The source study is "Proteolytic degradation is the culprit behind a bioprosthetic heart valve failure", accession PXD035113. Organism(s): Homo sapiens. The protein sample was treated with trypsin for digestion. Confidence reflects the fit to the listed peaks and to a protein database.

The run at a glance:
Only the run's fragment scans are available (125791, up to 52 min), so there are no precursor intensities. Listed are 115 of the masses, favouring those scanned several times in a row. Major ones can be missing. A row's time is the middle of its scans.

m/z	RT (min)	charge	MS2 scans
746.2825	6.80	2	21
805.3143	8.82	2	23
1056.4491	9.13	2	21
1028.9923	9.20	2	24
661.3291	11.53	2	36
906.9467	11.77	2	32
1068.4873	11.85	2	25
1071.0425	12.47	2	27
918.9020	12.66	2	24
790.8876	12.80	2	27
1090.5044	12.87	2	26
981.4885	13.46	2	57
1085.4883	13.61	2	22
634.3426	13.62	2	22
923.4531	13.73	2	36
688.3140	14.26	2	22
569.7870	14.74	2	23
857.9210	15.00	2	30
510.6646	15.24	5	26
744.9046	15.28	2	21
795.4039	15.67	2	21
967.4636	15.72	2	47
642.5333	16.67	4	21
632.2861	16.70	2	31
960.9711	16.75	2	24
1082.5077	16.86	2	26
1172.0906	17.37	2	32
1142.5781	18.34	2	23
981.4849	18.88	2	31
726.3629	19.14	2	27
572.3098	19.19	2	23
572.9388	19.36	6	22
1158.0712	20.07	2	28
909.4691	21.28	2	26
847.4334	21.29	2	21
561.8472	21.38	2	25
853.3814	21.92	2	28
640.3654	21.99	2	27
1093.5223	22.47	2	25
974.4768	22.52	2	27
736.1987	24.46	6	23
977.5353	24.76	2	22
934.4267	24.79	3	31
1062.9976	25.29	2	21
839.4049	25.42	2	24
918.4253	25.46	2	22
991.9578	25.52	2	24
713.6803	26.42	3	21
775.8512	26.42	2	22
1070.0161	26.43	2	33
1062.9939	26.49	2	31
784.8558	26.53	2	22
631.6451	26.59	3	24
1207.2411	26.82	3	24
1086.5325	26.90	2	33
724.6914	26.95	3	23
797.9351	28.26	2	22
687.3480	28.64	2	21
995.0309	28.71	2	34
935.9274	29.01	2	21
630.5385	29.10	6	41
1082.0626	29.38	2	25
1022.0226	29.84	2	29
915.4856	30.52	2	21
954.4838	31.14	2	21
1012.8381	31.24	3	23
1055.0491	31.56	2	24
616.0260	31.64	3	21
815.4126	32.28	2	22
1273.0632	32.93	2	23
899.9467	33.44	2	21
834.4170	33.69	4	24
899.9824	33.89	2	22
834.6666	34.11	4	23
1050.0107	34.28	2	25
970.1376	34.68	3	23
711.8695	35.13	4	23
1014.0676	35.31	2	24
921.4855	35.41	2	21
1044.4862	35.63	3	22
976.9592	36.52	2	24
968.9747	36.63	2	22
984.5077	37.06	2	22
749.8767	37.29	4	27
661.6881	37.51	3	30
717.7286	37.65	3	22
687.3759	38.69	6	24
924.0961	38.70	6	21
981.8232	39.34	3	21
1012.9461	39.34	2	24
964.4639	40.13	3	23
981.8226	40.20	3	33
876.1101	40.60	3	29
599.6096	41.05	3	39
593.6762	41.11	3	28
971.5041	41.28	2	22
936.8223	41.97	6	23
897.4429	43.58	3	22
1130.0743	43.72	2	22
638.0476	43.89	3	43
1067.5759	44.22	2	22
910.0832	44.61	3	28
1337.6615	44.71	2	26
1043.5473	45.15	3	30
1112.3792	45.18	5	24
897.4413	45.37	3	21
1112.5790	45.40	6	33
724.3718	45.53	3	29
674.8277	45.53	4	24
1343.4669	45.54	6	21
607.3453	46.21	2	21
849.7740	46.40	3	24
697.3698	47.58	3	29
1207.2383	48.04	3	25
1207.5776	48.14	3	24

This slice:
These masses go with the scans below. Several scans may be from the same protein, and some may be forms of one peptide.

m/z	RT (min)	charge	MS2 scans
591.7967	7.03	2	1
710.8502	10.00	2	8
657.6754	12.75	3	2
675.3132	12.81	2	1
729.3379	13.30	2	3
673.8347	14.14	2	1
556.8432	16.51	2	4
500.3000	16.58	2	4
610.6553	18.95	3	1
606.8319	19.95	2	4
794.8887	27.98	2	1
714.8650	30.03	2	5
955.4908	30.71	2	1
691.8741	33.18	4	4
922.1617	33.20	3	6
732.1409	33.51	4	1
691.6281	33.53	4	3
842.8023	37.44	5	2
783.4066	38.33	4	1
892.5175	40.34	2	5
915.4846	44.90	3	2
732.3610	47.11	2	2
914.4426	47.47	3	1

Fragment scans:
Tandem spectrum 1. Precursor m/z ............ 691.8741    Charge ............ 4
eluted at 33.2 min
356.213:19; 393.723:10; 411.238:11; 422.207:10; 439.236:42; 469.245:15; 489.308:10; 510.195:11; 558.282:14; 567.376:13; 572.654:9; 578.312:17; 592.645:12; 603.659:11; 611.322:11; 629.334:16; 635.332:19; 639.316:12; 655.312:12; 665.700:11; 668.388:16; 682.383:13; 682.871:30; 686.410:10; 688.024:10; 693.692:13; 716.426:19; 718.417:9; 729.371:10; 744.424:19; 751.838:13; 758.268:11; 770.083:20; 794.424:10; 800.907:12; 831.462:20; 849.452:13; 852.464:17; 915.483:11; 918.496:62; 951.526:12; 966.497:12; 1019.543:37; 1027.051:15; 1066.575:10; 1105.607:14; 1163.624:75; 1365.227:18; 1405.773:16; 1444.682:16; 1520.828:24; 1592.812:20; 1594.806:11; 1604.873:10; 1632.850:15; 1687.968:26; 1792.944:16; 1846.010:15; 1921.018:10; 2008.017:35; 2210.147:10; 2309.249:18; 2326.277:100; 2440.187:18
Peptide matches:
  NPNLPPETVDSLKNILTSN(deam)NIDVKK (prob. 80%)
  NPNLPPETVDSLKNILTSNN(deam)IDVKK (prob. 10%)
Source protein: Apolipoprotein D (APOD, P05090)
Identified fragments under the best match: y4 (489.308), y6 (716.426), y7 (831.462), y8 (918.496), y9 (1019.543), y13++ (744.424), y15 (1687.968), y17++ (951.526), y18+++ (668.388), y19++ (1066.575), y21 (2326.277), y21++ (1163.624), b4 (439.236), b15 (1632.850), y21-NH3 (2309.249), b4-NH3 (422.207), b17-NH3++ (915.483), a4 (411.238), a15 (1604.873)

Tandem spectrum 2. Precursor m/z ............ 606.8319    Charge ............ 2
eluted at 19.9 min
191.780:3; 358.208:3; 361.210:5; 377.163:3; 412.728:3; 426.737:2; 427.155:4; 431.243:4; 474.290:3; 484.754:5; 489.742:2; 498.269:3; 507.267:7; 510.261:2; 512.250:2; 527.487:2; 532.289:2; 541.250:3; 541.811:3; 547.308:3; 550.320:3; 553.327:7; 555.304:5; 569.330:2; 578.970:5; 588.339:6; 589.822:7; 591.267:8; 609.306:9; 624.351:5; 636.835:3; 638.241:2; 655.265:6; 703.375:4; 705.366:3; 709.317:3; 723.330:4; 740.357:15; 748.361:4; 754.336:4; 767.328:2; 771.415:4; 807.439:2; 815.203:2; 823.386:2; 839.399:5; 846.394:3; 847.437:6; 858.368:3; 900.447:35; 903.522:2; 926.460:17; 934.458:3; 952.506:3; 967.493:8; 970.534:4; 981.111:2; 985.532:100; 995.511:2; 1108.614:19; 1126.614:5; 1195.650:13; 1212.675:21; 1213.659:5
Peptide matches:
  NILTS(-h2o)NNIDVK (prob. 55%)
  NILT(-h2o)SNNIDVK (prob. 30%)
Source protein: Apolipoprotein D (APOD, P05090)
Identified fragments under the best match: y3 (361.210), y4 (474.290), y5 (588.339), y7 (771.415), y9 (985.532), b9 (967.493), y9-NH3++ (484.754)

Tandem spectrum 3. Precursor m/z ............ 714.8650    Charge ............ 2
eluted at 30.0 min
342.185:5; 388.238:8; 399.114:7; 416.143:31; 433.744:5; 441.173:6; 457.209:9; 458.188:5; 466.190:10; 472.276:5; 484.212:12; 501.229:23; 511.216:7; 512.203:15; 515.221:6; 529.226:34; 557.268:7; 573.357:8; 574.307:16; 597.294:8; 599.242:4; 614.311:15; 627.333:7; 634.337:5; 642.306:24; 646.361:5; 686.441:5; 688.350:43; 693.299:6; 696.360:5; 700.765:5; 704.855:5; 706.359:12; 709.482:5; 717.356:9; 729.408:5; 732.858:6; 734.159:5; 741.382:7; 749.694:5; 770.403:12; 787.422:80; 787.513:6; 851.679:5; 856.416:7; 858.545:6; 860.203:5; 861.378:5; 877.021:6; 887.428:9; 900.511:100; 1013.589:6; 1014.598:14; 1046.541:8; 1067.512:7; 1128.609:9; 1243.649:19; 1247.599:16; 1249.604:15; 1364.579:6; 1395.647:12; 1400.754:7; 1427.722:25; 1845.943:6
Peptide matches:
  ANDDIIVNWVNR (prob. 99%)
Source protein: Plastin-3 (PLS3, P13797)
Identified fragments: y3 (388.238), y4 (574.307), y5 (688.350), y6 (787.422), y7 (900.511), y8 (1013.589), y9 (1128.609), y10 (1243.649), b4 (416.143), b5 (529.226), b6 (642.306), b7 (741.382), y6-NH3 (770.403), b4-NH3 (399.114), b5-H2O (511.216), b5-NH3 (512.203), a5 (501.229), a6 (614.311), p-NH3++ (706.359), int NDDI (458.188)

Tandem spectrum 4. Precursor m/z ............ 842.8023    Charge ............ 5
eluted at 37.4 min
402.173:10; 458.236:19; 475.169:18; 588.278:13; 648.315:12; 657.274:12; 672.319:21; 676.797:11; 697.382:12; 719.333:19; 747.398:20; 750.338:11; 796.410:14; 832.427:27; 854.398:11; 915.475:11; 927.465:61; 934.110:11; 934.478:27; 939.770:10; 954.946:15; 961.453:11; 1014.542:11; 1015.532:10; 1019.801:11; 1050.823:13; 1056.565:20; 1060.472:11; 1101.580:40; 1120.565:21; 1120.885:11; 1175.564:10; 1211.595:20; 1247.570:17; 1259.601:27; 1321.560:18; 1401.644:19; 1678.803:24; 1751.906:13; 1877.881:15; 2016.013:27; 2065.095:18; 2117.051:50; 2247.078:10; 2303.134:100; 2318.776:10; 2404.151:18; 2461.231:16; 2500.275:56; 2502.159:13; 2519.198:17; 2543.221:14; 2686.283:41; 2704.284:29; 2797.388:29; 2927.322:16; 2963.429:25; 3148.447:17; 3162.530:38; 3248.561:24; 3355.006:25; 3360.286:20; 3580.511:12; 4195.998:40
Peptide matches:
  YFAHSILTVSEEEWNTGETYTC(cam)VVAHEALPN(deam)RVTER (prob. 70%)
Source protein: Immunoglobulin heavy constant mu (IGHM, P01871), if the peptide is right
Identified fragments: y9 (1056.565), y15 (1751.906), y17 (2016.013), y18 (2117.051), y20 (2303.134), y21 (2404.151), y22++ (1259.601), y23 (2704.284), b7 (832.427), y23-H2O (2686.283), b8-H2O (915.475), b8-H2O++ (458.236), b9-H2O (1014.542), b10-H2O (1101.580), int SEEE (475.169)

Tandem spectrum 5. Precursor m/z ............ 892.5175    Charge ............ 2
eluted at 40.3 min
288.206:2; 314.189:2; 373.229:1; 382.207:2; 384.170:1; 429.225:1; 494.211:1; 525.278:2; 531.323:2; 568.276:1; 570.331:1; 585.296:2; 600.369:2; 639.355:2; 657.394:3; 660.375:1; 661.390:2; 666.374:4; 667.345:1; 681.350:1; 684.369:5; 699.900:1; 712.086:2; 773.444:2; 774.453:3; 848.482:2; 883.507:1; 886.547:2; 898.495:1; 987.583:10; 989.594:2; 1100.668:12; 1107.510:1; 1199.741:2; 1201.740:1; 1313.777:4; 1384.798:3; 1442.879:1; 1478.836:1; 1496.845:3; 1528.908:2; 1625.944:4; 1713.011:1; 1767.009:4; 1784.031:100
Peptide matches:
  AALSGANVLTLIEKDIR (prob. 99%)
Source protein: Prolow-density lipoprotein receptor-related protein 1 (LRP1, Q07954)
Identified fragments: y2 (288.206), y4 (531.323), y5 (660.375), y6 (773.444), y7 (886.547), y8 (987.583), y9 (1100.668), y10 (1199.741), y10++ (600.369), y11 (1313.777), y11++ (657.394), y12 (1384.798), y16 (1713.011), b7 (585.296), b8 (684.369), b10 (898.495), b15 (1496.845), y16-NH3++ (848.482), b5-H2O (382.207), b7-NH3 (568.276), b8-NH3 (667.345), b15-H2O (1478.836), p-H2O++ (883.507), p (1784.031)

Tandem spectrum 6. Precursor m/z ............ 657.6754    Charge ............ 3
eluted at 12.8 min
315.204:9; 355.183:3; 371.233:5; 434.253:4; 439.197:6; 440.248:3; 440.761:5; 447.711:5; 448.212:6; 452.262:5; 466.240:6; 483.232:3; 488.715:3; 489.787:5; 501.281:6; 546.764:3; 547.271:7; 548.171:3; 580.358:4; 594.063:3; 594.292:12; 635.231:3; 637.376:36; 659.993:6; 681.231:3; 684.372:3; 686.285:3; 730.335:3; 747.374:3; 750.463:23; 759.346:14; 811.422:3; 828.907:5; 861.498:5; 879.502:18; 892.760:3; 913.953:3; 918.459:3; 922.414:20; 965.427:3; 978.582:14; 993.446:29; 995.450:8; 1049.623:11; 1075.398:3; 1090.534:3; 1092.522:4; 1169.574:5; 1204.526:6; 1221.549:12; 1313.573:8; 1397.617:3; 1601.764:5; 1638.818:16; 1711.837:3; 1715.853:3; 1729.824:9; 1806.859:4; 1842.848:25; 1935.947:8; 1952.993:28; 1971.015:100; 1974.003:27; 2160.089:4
Peptide matches:
  KLENC(cam)NYAVELGKHPAK (prob. 99%)
Source protein: Plastin-3 (PLS3, P13797)
Identified fragments: y3 (315.204), y4 (452.262), y5 (580.358), y6 (637.376), y7 (750.463), y8 (879.502), y8++ (440.248), y9 (978.582), y9++ (489.787), y10 (1049.623), y15 (1729.824), b3 (371.233), b6 (759.346), b7 (922.414), b8 (993.446), b9 (1092.522), b9++ (546.764), b10 (1221.549), b14++ (828.907), y4-H2O (434.253), y8-H2O (861.498), y15-H2O (1711.837), b8-NH3++ (488.715), b10-NH3 (1204.526), b14-H2O (1638.818), p (1971.015)

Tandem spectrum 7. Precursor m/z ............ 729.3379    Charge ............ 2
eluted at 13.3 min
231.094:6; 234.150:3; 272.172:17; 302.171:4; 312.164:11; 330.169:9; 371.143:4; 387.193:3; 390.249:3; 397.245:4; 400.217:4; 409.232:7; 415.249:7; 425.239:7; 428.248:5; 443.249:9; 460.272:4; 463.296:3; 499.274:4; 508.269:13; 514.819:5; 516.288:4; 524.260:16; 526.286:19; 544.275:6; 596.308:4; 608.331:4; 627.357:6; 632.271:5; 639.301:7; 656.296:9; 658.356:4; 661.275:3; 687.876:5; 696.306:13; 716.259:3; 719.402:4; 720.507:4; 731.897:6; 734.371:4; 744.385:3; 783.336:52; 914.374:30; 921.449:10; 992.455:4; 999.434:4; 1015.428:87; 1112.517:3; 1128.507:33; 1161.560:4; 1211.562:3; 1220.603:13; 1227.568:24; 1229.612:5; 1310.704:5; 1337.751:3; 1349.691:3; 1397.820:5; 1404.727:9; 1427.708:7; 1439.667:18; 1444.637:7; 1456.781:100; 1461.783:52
Peptide matches:
  ETVITMSGDDHPR (prob. 99%)
Source protein: Prolow-density lipoprotein receptor-related protein 1 (LRP1, Q07954)
Identified fragments: y2 (272.172), y3 (409.232), y4 (524.260), y6 (696.306), y7 (783.336), y8 (914.374), y9 (1015.428), y10 (1128.507), y11 (1227.568), b2 (231.094), b3 (330.169), b4 (443.249), y12-NH3++ (656.296), b4-H2O (425.239), b5-H2O (526.286), a3 (302.171)

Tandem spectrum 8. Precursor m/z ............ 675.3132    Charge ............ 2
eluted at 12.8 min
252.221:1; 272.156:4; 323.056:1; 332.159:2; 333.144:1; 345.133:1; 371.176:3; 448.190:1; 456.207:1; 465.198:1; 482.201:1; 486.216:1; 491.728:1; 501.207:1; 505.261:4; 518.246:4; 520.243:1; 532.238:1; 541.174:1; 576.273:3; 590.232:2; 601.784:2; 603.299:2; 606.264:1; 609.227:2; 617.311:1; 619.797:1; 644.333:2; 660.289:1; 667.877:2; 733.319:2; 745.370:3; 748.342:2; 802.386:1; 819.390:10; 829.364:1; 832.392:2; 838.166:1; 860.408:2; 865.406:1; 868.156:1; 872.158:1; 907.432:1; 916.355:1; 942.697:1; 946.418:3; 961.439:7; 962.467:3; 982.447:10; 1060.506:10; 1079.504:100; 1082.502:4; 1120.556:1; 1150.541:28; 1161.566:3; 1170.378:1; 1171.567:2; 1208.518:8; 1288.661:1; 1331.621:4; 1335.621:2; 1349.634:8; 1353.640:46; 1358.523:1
Peptide matches:
  (cam)-MTVTDQVNC(cam)PK (prob. 30%)
  M(cam)TVTDQVNC(cam)PK (prob. 10%)
Source protein: Apolipoprotein D (APOD, P05090), if the peptide is right
Identified fragments under the best match: y4 (518.246), y5 (617.311), y6 (745.370), y7 (860.408), y8 (961.439), y9 (1060.506), y10 (1161.566), b6 (733.319), b7 (832.392), b8 (946.418), y4-NH3 (501.207), b3-H2O (371.176), p (1349.634)

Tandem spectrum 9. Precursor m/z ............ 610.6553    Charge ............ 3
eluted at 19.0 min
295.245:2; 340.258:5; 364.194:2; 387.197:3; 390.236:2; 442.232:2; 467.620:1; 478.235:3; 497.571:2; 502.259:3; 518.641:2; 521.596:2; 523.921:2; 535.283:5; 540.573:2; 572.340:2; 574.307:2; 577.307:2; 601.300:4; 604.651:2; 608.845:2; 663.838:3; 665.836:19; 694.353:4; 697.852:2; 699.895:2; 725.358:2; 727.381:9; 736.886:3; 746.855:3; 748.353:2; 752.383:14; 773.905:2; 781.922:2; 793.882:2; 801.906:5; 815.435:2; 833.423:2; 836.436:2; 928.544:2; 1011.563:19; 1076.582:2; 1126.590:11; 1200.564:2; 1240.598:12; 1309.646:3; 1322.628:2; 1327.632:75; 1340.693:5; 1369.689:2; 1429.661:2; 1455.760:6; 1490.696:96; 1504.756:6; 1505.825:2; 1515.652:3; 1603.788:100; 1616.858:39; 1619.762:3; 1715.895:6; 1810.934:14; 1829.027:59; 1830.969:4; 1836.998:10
Peptide matches:
  LLIYSN(deam)NQRPSGVPDR (prob. 15%)
  LLIYSNN(deam)QRPSGVPDR (prob. 15%)
  LLIYSNNQ(deam)RPSGVPDR (prob. 10%)
Source protein: Immunoglobulin lambda variable 1-47 (IGLV1-47, P01700) (or a close relative), if the peptide is right
Identified fragments under the best match: y3 (387.197), y7 (727.381), y7++ (364.194), y11 (1240.598), y12 (1327.632), y13 (1490.696), y13+++ (497.571), y14 (1603.788), b3 (340.258), y14-NH3++ (793.882), b5-H2O (572.340), b12-H2O++ (663.838), p-H2O+++ (604.651), int LIY (390.236)

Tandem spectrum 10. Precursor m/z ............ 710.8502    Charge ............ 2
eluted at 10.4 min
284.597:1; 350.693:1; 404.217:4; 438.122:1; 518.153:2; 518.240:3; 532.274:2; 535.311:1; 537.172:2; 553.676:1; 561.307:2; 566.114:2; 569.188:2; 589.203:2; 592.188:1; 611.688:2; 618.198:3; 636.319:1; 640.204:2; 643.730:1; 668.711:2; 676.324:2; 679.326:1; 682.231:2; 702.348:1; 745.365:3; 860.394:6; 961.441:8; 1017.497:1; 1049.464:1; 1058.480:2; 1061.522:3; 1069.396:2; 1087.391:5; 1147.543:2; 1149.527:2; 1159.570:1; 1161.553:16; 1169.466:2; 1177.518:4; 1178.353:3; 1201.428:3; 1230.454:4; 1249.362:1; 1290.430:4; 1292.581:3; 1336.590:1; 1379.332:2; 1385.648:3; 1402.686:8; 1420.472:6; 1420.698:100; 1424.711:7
Peptide matches:
  KMTVTDQVNC(cam)PK (prob. 99%)
Source protein: Apolipoprotein D (APOD, P05090)
Identified fragments: y4 (518.240), y6 (745.365), y7 (860.394), y8 (961.441), y10 (1161.553), y11 (1292.581), b5 (561.307), b6 (676.324), b9 (1017.497), b10 (1177.518), p-NH3++ (702.348), p (1420.698)

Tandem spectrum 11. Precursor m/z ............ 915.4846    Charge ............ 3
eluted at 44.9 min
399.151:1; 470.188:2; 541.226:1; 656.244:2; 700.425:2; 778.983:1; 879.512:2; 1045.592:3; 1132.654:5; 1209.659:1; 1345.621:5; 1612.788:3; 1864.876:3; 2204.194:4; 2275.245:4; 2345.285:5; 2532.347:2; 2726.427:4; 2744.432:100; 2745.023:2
Peptide matches:
  PDDAAADC(cam)LFLRPGLPGVPPFLLHR (prob. 90%)
Source protein: Putative hydrolase DDAH2 (DDAH2, O95865)
Identified fragments: y7 (879.512), y10 (1132.654), y13++ (700.425), y19 (2204.194), y20 (2275.245), y23 (2532.347), b4 (399.151), b5 (470.188), b6 (541.226), b7 (656.244), b12 (1345.621), b15 (1612.788), p (2744.432)

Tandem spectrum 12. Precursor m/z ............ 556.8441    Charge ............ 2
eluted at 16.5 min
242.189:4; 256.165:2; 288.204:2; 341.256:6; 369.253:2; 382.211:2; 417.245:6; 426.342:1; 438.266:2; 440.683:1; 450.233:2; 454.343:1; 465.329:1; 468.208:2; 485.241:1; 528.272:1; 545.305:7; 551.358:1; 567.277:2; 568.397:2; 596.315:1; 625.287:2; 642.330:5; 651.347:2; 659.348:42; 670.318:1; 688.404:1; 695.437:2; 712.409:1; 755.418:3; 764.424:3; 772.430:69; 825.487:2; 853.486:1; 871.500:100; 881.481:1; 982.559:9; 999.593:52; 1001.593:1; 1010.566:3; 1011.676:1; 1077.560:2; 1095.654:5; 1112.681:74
Peptide matches:
  IKVLNQELR (prob. 99%)
Source protein: Apolipoprotein D (APOD, P05090)
Identified fragments: y2 (288.204), y3 (417.245), y4 (545.305), y5 (659.348), y6 (772.430), y7 (871.500), y8 (999.593), b2 (242.189), b3 (341.256), b4 (454.343), b7 (825.487), y4-NH3 (528.272), y5-NH3 (642.330), y6-NH3 (755.418), y7-H2O (853.486), y8-NH3 (982.559), b5-NH3 (551.358), a4 (426.342), p (1112.681)

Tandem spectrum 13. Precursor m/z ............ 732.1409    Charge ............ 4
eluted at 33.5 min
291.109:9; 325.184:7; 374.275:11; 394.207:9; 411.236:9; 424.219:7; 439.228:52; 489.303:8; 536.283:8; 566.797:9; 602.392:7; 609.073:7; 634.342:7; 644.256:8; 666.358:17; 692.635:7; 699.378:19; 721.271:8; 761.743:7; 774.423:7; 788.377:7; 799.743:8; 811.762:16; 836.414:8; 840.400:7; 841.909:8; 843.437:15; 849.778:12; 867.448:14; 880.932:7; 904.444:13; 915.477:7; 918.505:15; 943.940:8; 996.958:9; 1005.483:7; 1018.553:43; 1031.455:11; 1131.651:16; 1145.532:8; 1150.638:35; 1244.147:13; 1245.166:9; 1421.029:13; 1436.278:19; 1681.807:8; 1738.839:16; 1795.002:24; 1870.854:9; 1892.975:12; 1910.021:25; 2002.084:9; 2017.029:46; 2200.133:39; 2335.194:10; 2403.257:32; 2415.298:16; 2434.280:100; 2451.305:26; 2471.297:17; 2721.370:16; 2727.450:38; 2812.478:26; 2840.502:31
Peptide matches:
  NPNLPPETVDSLK(hex)NILTSNNIDVKK (prob. 30%)
Source protein: Apolipoprotein D (APOD, P05090), if the peptide is right
Identified fragments: y3 (374.275), y4 (489.303), y5 (602.392), y9 (1018.553), y10 (1131.651), y21++ (1244.147), b4 (439.228), b5 (536.283), b14 (1681.807), a4 (411.236)

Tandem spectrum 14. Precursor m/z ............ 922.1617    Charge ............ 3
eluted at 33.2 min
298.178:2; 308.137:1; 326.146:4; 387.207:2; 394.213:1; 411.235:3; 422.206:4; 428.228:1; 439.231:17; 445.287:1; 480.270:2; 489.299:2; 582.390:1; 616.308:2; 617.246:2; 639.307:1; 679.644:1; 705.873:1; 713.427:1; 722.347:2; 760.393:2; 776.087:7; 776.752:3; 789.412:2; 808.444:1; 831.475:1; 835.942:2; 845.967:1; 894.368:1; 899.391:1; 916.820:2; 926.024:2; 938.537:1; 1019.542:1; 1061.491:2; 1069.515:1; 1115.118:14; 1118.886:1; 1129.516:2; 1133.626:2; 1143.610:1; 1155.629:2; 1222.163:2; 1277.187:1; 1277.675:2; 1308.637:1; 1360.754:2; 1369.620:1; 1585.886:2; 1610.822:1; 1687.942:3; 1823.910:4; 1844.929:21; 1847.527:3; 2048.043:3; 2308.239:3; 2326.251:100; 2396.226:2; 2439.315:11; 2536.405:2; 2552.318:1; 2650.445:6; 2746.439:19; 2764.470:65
Peptide matches:
  NPNLPPETVDSLKNILTSNN(deam)IDVKK (prob. 45%)
  NPNLPPETVDSLKNILTSN(deam)NIDVKK (prob. 40%)
Source protein: Apolipoprotein D (APOD, P05090)
Identified fragments under the best match: y4 (489.299), y9 (1019.542), y15 (1687.942), y20++ (1115.118), y21 (2326.251), y22 (2439.315), y23++ (1277.187), y24 (2650.445), b3 (326.146), b4 (439.231), b14++ (760.393), b19 (2048.043), y21-H2O (2308.239), b3-H2O (308.137), b4-NH3 (422.206), b6-NH3 (616.308), a4 (411.235), p (2764.470)

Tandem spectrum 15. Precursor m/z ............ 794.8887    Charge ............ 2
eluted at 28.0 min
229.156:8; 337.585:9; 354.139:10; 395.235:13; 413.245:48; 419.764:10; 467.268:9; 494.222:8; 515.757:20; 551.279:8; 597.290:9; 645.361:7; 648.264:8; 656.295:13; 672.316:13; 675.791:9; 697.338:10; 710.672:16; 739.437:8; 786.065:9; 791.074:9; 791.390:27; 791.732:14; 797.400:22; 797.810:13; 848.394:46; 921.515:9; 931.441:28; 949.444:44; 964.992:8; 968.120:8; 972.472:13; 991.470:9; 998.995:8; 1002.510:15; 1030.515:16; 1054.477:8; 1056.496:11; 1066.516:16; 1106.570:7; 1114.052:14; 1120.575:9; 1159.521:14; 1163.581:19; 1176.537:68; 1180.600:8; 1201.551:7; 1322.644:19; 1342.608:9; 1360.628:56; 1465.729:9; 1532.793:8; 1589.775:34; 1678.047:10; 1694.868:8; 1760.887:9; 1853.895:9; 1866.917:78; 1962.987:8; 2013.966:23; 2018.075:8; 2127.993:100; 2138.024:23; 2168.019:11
Peptide matches:
  FTC(cam)TVTHTDLPSPL (prob. 40%)
Source protein: Immunoglobulin heavy constant mu (IGHM, P01871) (or a close relative), if the peptide is right
Identified fragments: y2 (229.156), y4 (413.245), y11 (1180.600), b10 (1176.537), b12 (1360.628), y4-H2O (395.235), y12-H2O (1322.644), b12-H2O (1342.608)

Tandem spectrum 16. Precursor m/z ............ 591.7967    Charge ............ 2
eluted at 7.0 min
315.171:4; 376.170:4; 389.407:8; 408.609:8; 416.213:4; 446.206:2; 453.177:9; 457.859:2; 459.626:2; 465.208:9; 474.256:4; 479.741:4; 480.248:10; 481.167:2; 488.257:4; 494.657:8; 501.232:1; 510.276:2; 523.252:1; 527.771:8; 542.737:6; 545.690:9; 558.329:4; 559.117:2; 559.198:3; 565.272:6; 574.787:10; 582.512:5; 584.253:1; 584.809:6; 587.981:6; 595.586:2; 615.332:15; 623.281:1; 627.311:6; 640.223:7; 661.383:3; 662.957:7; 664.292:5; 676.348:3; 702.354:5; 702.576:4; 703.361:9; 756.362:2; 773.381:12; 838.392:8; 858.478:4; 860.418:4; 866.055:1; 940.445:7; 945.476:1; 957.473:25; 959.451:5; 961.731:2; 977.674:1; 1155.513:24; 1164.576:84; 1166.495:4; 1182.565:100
Peptide matches:
  QPPSASGTPGQR (prob. 99%)
Source protein: Immunoglobulin lambda variable 1-47 (IGLV1-47, P01700) (or a close relative)
Identified fragments: y6 (615.332), y7 (702.354), y8 (773.381), y9 (860.418), y10 (957.473), y11++ (527.771), y8-NH3 (756.362), y10-NH3 (940.445)

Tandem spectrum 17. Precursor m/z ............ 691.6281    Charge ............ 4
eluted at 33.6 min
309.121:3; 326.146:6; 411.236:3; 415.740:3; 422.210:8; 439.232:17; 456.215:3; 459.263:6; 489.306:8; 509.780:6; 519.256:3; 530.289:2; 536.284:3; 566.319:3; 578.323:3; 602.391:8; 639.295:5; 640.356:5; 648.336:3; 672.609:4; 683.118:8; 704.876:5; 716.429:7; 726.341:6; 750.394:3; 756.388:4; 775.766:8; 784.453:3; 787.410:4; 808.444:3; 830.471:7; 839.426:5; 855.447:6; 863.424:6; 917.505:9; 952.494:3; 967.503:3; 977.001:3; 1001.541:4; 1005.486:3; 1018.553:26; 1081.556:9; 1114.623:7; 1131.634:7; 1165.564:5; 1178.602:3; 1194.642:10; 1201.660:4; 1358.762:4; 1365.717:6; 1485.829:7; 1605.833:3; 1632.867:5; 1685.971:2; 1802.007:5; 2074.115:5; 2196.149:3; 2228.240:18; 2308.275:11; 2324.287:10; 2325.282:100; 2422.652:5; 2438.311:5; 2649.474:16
Peptide matches:
  NPNLPPETVDSLKNILTSNNIDVKK (prob. 99%)
Source protein: Apolipoprotein D (APOD, P05090)
Identified fragments: y4 (489.306), y5 (602.391), y6 (716.429), y7 (830.471), y7++ (415.740), y8 (917.505), y8++ (459.263), y9 (1018.553), y9++ (509.780), y10 (1131.634), y10++ (566.319), y12 (1358.762), y16 (1802.007), y20 (2228.240), y20++ (1114.623), y21 (2325.282), y21+++ (775.766), y22 (2438.311), y24 (2649.474), b3 (326.146), b4 (439.232), b5 (536.284), b8 (863.424), b15 (1632.867), b18++ (967.503), b20++ (1081.556), y9-NH3 (1001.541), y21-NH3 (2308.275), b3-NH3 (309.121), b4-NH3 (422.210), b5-NH3 (519.256), a4 (411.236), int PPETVD (639.295), int PNLPPE (648.336)

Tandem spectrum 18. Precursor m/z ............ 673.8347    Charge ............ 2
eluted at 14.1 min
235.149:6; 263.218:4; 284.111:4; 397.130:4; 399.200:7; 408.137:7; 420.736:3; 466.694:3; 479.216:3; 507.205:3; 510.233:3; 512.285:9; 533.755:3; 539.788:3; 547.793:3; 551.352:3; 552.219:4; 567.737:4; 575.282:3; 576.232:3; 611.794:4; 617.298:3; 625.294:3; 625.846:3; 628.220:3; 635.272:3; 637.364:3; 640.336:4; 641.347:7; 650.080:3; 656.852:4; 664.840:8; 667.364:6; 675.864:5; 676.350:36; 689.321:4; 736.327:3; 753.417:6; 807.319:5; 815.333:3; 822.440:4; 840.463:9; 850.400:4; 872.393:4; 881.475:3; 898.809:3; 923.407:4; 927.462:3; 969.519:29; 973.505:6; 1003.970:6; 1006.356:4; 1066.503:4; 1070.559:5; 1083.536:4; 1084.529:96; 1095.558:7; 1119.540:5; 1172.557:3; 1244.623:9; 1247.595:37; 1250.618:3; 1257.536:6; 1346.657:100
Peptide matches:
  VYDESIQLDHK (prob. 99%)
Source protein: Prolow-density lipoprotein receptor-related protein 1 (LRP1, Q07954)
Identified fragments: y3 (399.200), y4 (512.285), y5 (640.336), y6 (753.417), y7 (840.463), y7++ (420.736), y8 (969.519), y9 (1084.529), y10 (1247.595), b4 (507.205), y7-H2O (822.440), y9-H2O (1066.503), y9-H2O++ (533.755), b5-H2O (576.232), b6-H2O (689.321), a4 (479.216), p-H2O++ (664.840), p (1346.657)

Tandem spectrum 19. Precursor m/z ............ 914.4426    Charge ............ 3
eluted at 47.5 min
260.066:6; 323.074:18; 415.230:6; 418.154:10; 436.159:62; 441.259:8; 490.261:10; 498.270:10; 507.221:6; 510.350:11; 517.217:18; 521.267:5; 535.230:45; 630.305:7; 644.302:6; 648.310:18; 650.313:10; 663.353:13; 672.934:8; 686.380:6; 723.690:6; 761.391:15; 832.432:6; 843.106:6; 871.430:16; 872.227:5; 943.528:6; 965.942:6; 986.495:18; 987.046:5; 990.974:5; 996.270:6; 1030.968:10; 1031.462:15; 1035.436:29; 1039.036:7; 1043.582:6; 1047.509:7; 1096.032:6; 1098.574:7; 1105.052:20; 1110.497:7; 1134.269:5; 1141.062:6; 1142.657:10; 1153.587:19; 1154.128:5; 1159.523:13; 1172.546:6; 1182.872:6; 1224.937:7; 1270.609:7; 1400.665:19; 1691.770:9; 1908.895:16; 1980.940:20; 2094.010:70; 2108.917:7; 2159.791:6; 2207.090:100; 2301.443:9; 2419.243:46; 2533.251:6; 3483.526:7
Peptide matches: no confident match

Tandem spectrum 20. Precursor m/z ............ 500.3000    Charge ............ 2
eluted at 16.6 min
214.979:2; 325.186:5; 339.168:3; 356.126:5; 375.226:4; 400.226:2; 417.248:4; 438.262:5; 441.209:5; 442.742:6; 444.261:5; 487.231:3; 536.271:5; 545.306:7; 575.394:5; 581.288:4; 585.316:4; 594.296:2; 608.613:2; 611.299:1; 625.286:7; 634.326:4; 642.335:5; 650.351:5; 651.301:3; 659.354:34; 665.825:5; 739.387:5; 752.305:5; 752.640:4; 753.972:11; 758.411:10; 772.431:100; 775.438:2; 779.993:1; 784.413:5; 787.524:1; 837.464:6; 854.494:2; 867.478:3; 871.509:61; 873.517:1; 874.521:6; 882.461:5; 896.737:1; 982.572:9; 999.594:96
Compared with scan 12, the neutral mass is about 113.09 Da lighter. Recurring here: scan 12's y3, y4, y5, y6 and y7.
Peptide matches:
  KVLNQELR (prob. 99%)
Source protein: Apolipoprotein D (APOD, P05090)
Identified fragments: y3 (417.248), y4 (545.306), y5 (659.354), y6 (772.431), y7 (871.509), y3-NH3 (400.226), y5-NH3 (642.335), y7-NH3 (854.494), p (999.594)

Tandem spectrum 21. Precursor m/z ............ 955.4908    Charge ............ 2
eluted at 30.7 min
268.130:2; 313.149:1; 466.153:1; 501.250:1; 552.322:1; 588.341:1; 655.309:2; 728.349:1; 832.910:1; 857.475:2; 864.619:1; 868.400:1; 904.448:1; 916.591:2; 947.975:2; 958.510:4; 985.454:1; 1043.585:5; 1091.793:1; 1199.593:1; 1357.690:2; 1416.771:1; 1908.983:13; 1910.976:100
Peptide matches: none found

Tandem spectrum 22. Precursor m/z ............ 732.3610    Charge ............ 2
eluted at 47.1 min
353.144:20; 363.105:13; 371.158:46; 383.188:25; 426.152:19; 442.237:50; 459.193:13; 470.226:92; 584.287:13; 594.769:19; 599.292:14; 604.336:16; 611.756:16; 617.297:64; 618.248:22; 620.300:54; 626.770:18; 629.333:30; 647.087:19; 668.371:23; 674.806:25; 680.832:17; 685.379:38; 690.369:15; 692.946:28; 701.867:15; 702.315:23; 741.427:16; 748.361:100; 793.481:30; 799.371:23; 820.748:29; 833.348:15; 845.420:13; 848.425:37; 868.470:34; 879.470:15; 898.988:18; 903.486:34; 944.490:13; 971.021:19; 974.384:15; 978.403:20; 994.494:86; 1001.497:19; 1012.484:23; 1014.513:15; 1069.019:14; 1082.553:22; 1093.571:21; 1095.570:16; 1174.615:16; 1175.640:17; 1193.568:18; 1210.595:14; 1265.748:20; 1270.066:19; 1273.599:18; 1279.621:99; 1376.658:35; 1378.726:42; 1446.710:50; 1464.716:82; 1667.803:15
Peptide matches:
  SPADVFVQWMQR (prob. 99%)
Source protein: Immunoglobulin heavy constant mu (IGHM, P01871) (or a close relative)
Identified fragments: y4 (620.300), y5 (748.361), y7 (994.494), y8 (1093.571), y10 (1279.621), b4 (371.158), b5 (470.226), b6 (617.297), b4-H2O (353.144), b6-H2O (599.292), b9-H2O (1012.484), int PADVFV (629.333)

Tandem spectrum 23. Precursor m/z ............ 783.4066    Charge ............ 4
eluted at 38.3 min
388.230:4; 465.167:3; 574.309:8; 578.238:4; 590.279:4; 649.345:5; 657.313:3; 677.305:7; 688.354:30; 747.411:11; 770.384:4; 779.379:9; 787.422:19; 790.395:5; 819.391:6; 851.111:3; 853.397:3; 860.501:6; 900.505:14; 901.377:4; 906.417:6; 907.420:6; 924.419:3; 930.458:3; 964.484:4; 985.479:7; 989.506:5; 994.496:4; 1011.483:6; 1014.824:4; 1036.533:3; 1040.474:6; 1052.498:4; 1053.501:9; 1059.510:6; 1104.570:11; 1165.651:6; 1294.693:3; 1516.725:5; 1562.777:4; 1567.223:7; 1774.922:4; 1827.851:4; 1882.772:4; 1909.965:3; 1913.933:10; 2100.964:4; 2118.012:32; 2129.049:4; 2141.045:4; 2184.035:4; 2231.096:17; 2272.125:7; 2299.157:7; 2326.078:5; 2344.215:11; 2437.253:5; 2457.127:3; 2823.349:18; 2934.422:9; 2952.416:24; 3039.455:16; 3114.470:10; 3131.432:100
Against scan 3, this peptide measures about 1701.88 Da heavier. Shared peaks include scan 3's y3, y4, y5, y6 and y7. Shifted by that mass: that scan's b4 to 2118.012 (b19 here), b5 to 2231.096 (b20 here).
Peptide matches:
  RYTLNVLEDLGDGQKANDDIIVNWVNR (prob. 90%)
Source protein: Plastin-3 (PLS3, P13797)
Identified fragments: y3 (388.230), y4 (574.309), y5 (688.354), y6 (787.422), y7 (900.505), y17 (1913.933), b6 (747.411), b7 (860.501), b9 (1104.570), b19 (2118.012), b19++ (1059.510), b20 (2231.096), b14-NH3++ (779.379)

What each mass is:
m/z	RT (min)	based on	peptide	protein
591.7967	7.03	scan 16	QPPSASGTPGQR	IGLV1-47 (or a close relative)
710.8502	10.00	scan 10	KMTVTDQVNC(cam)PK	APOD
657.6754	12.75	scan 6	KLENC(cam)NYAVELGKHPAK	PLS3
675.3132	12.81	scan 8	(cam)-MTVTDQVNC(cam)PK (only a guess)	APOD, if the peptide is right
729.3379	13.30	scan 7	ETVITMSGDDHPR	LRP1
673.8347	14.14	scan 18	VYDESIQLDHK	LRP1
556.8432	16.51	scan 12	IKVLNQELR	APOD
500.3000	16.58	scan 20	KVLNQELR	APOD
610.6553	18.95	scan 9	LLIYSN(deam)NQRPSGVPDR (only a guess)	IGLV1-47 (or a close relative), if the peptide is right
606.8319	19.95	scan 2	NILTS(-h2o)NNIDVK (site uncertain)	APOD
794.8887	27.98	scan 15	FTC(cam)TVTHTDLPSPL (only a guess)	IGHM (or a close relative), if the peptide is right
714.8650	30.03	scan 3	ANDDIIVNWVNR	PLS3
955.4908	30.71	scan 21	unassigned	-
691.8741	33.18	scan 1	NPNLPPETVDSLKNILTSN(deam)NIDVKK (site uncertain)	APOD
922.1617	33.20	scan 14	NPNLPPETVDSLKNILTSNN(deam)IDVKK (site uncertain)	APOD
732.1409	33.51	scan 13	NPNLPPETVDSLK(hex)NILTSNNIDVKK (only a guess)	APOD, if the peptide is right
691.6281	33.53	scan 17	NPNLPPETVDSLKNILTSNNIDVKK	APOD
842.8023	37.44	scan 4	YFAHSILTVSEEEWNTGETYTC(cam)VVAHEALPN(deam)RVTER (uncertain)	IGHM, if the peptide is right
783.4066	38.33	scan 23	RYTLNVLEDLGDGQKANDDIIVNWVNR	PLS3
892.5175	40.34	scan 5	AALSGANVLTLIEKDIR	LRP1
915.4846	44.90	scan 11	PDDAAADC(cam)LFLRPGLPGVPPFLLHR	DDAH2
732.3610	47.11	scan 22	SPADVFVQWMQR	IGHM (or a close relative)
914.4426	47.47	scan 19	unassigned	-

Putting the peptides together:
- Scans 1, 2, 10, 12, 14, 17 and 20: 5 peptides of Apolipoprotein D (APOD, P05090). These scans cover residues 74-82 and 152-187 of its 189 residues. Scans 8 and 13 may belong here too.
- Scans 3, 6 and 23: 3 peptides of Plastin-3 (PLS3, P13797). These scans cover residues 459-475 and 504-530 of its 630 residues.
- Scans 5, 7 and 18: 3 peptides of Prolow-density lipoprotein receptor-related protein 1 (LRP1, Q07954). These scans cover residues 1835-1845, 2323-2335 and 2361-2377 of its 4544 residues.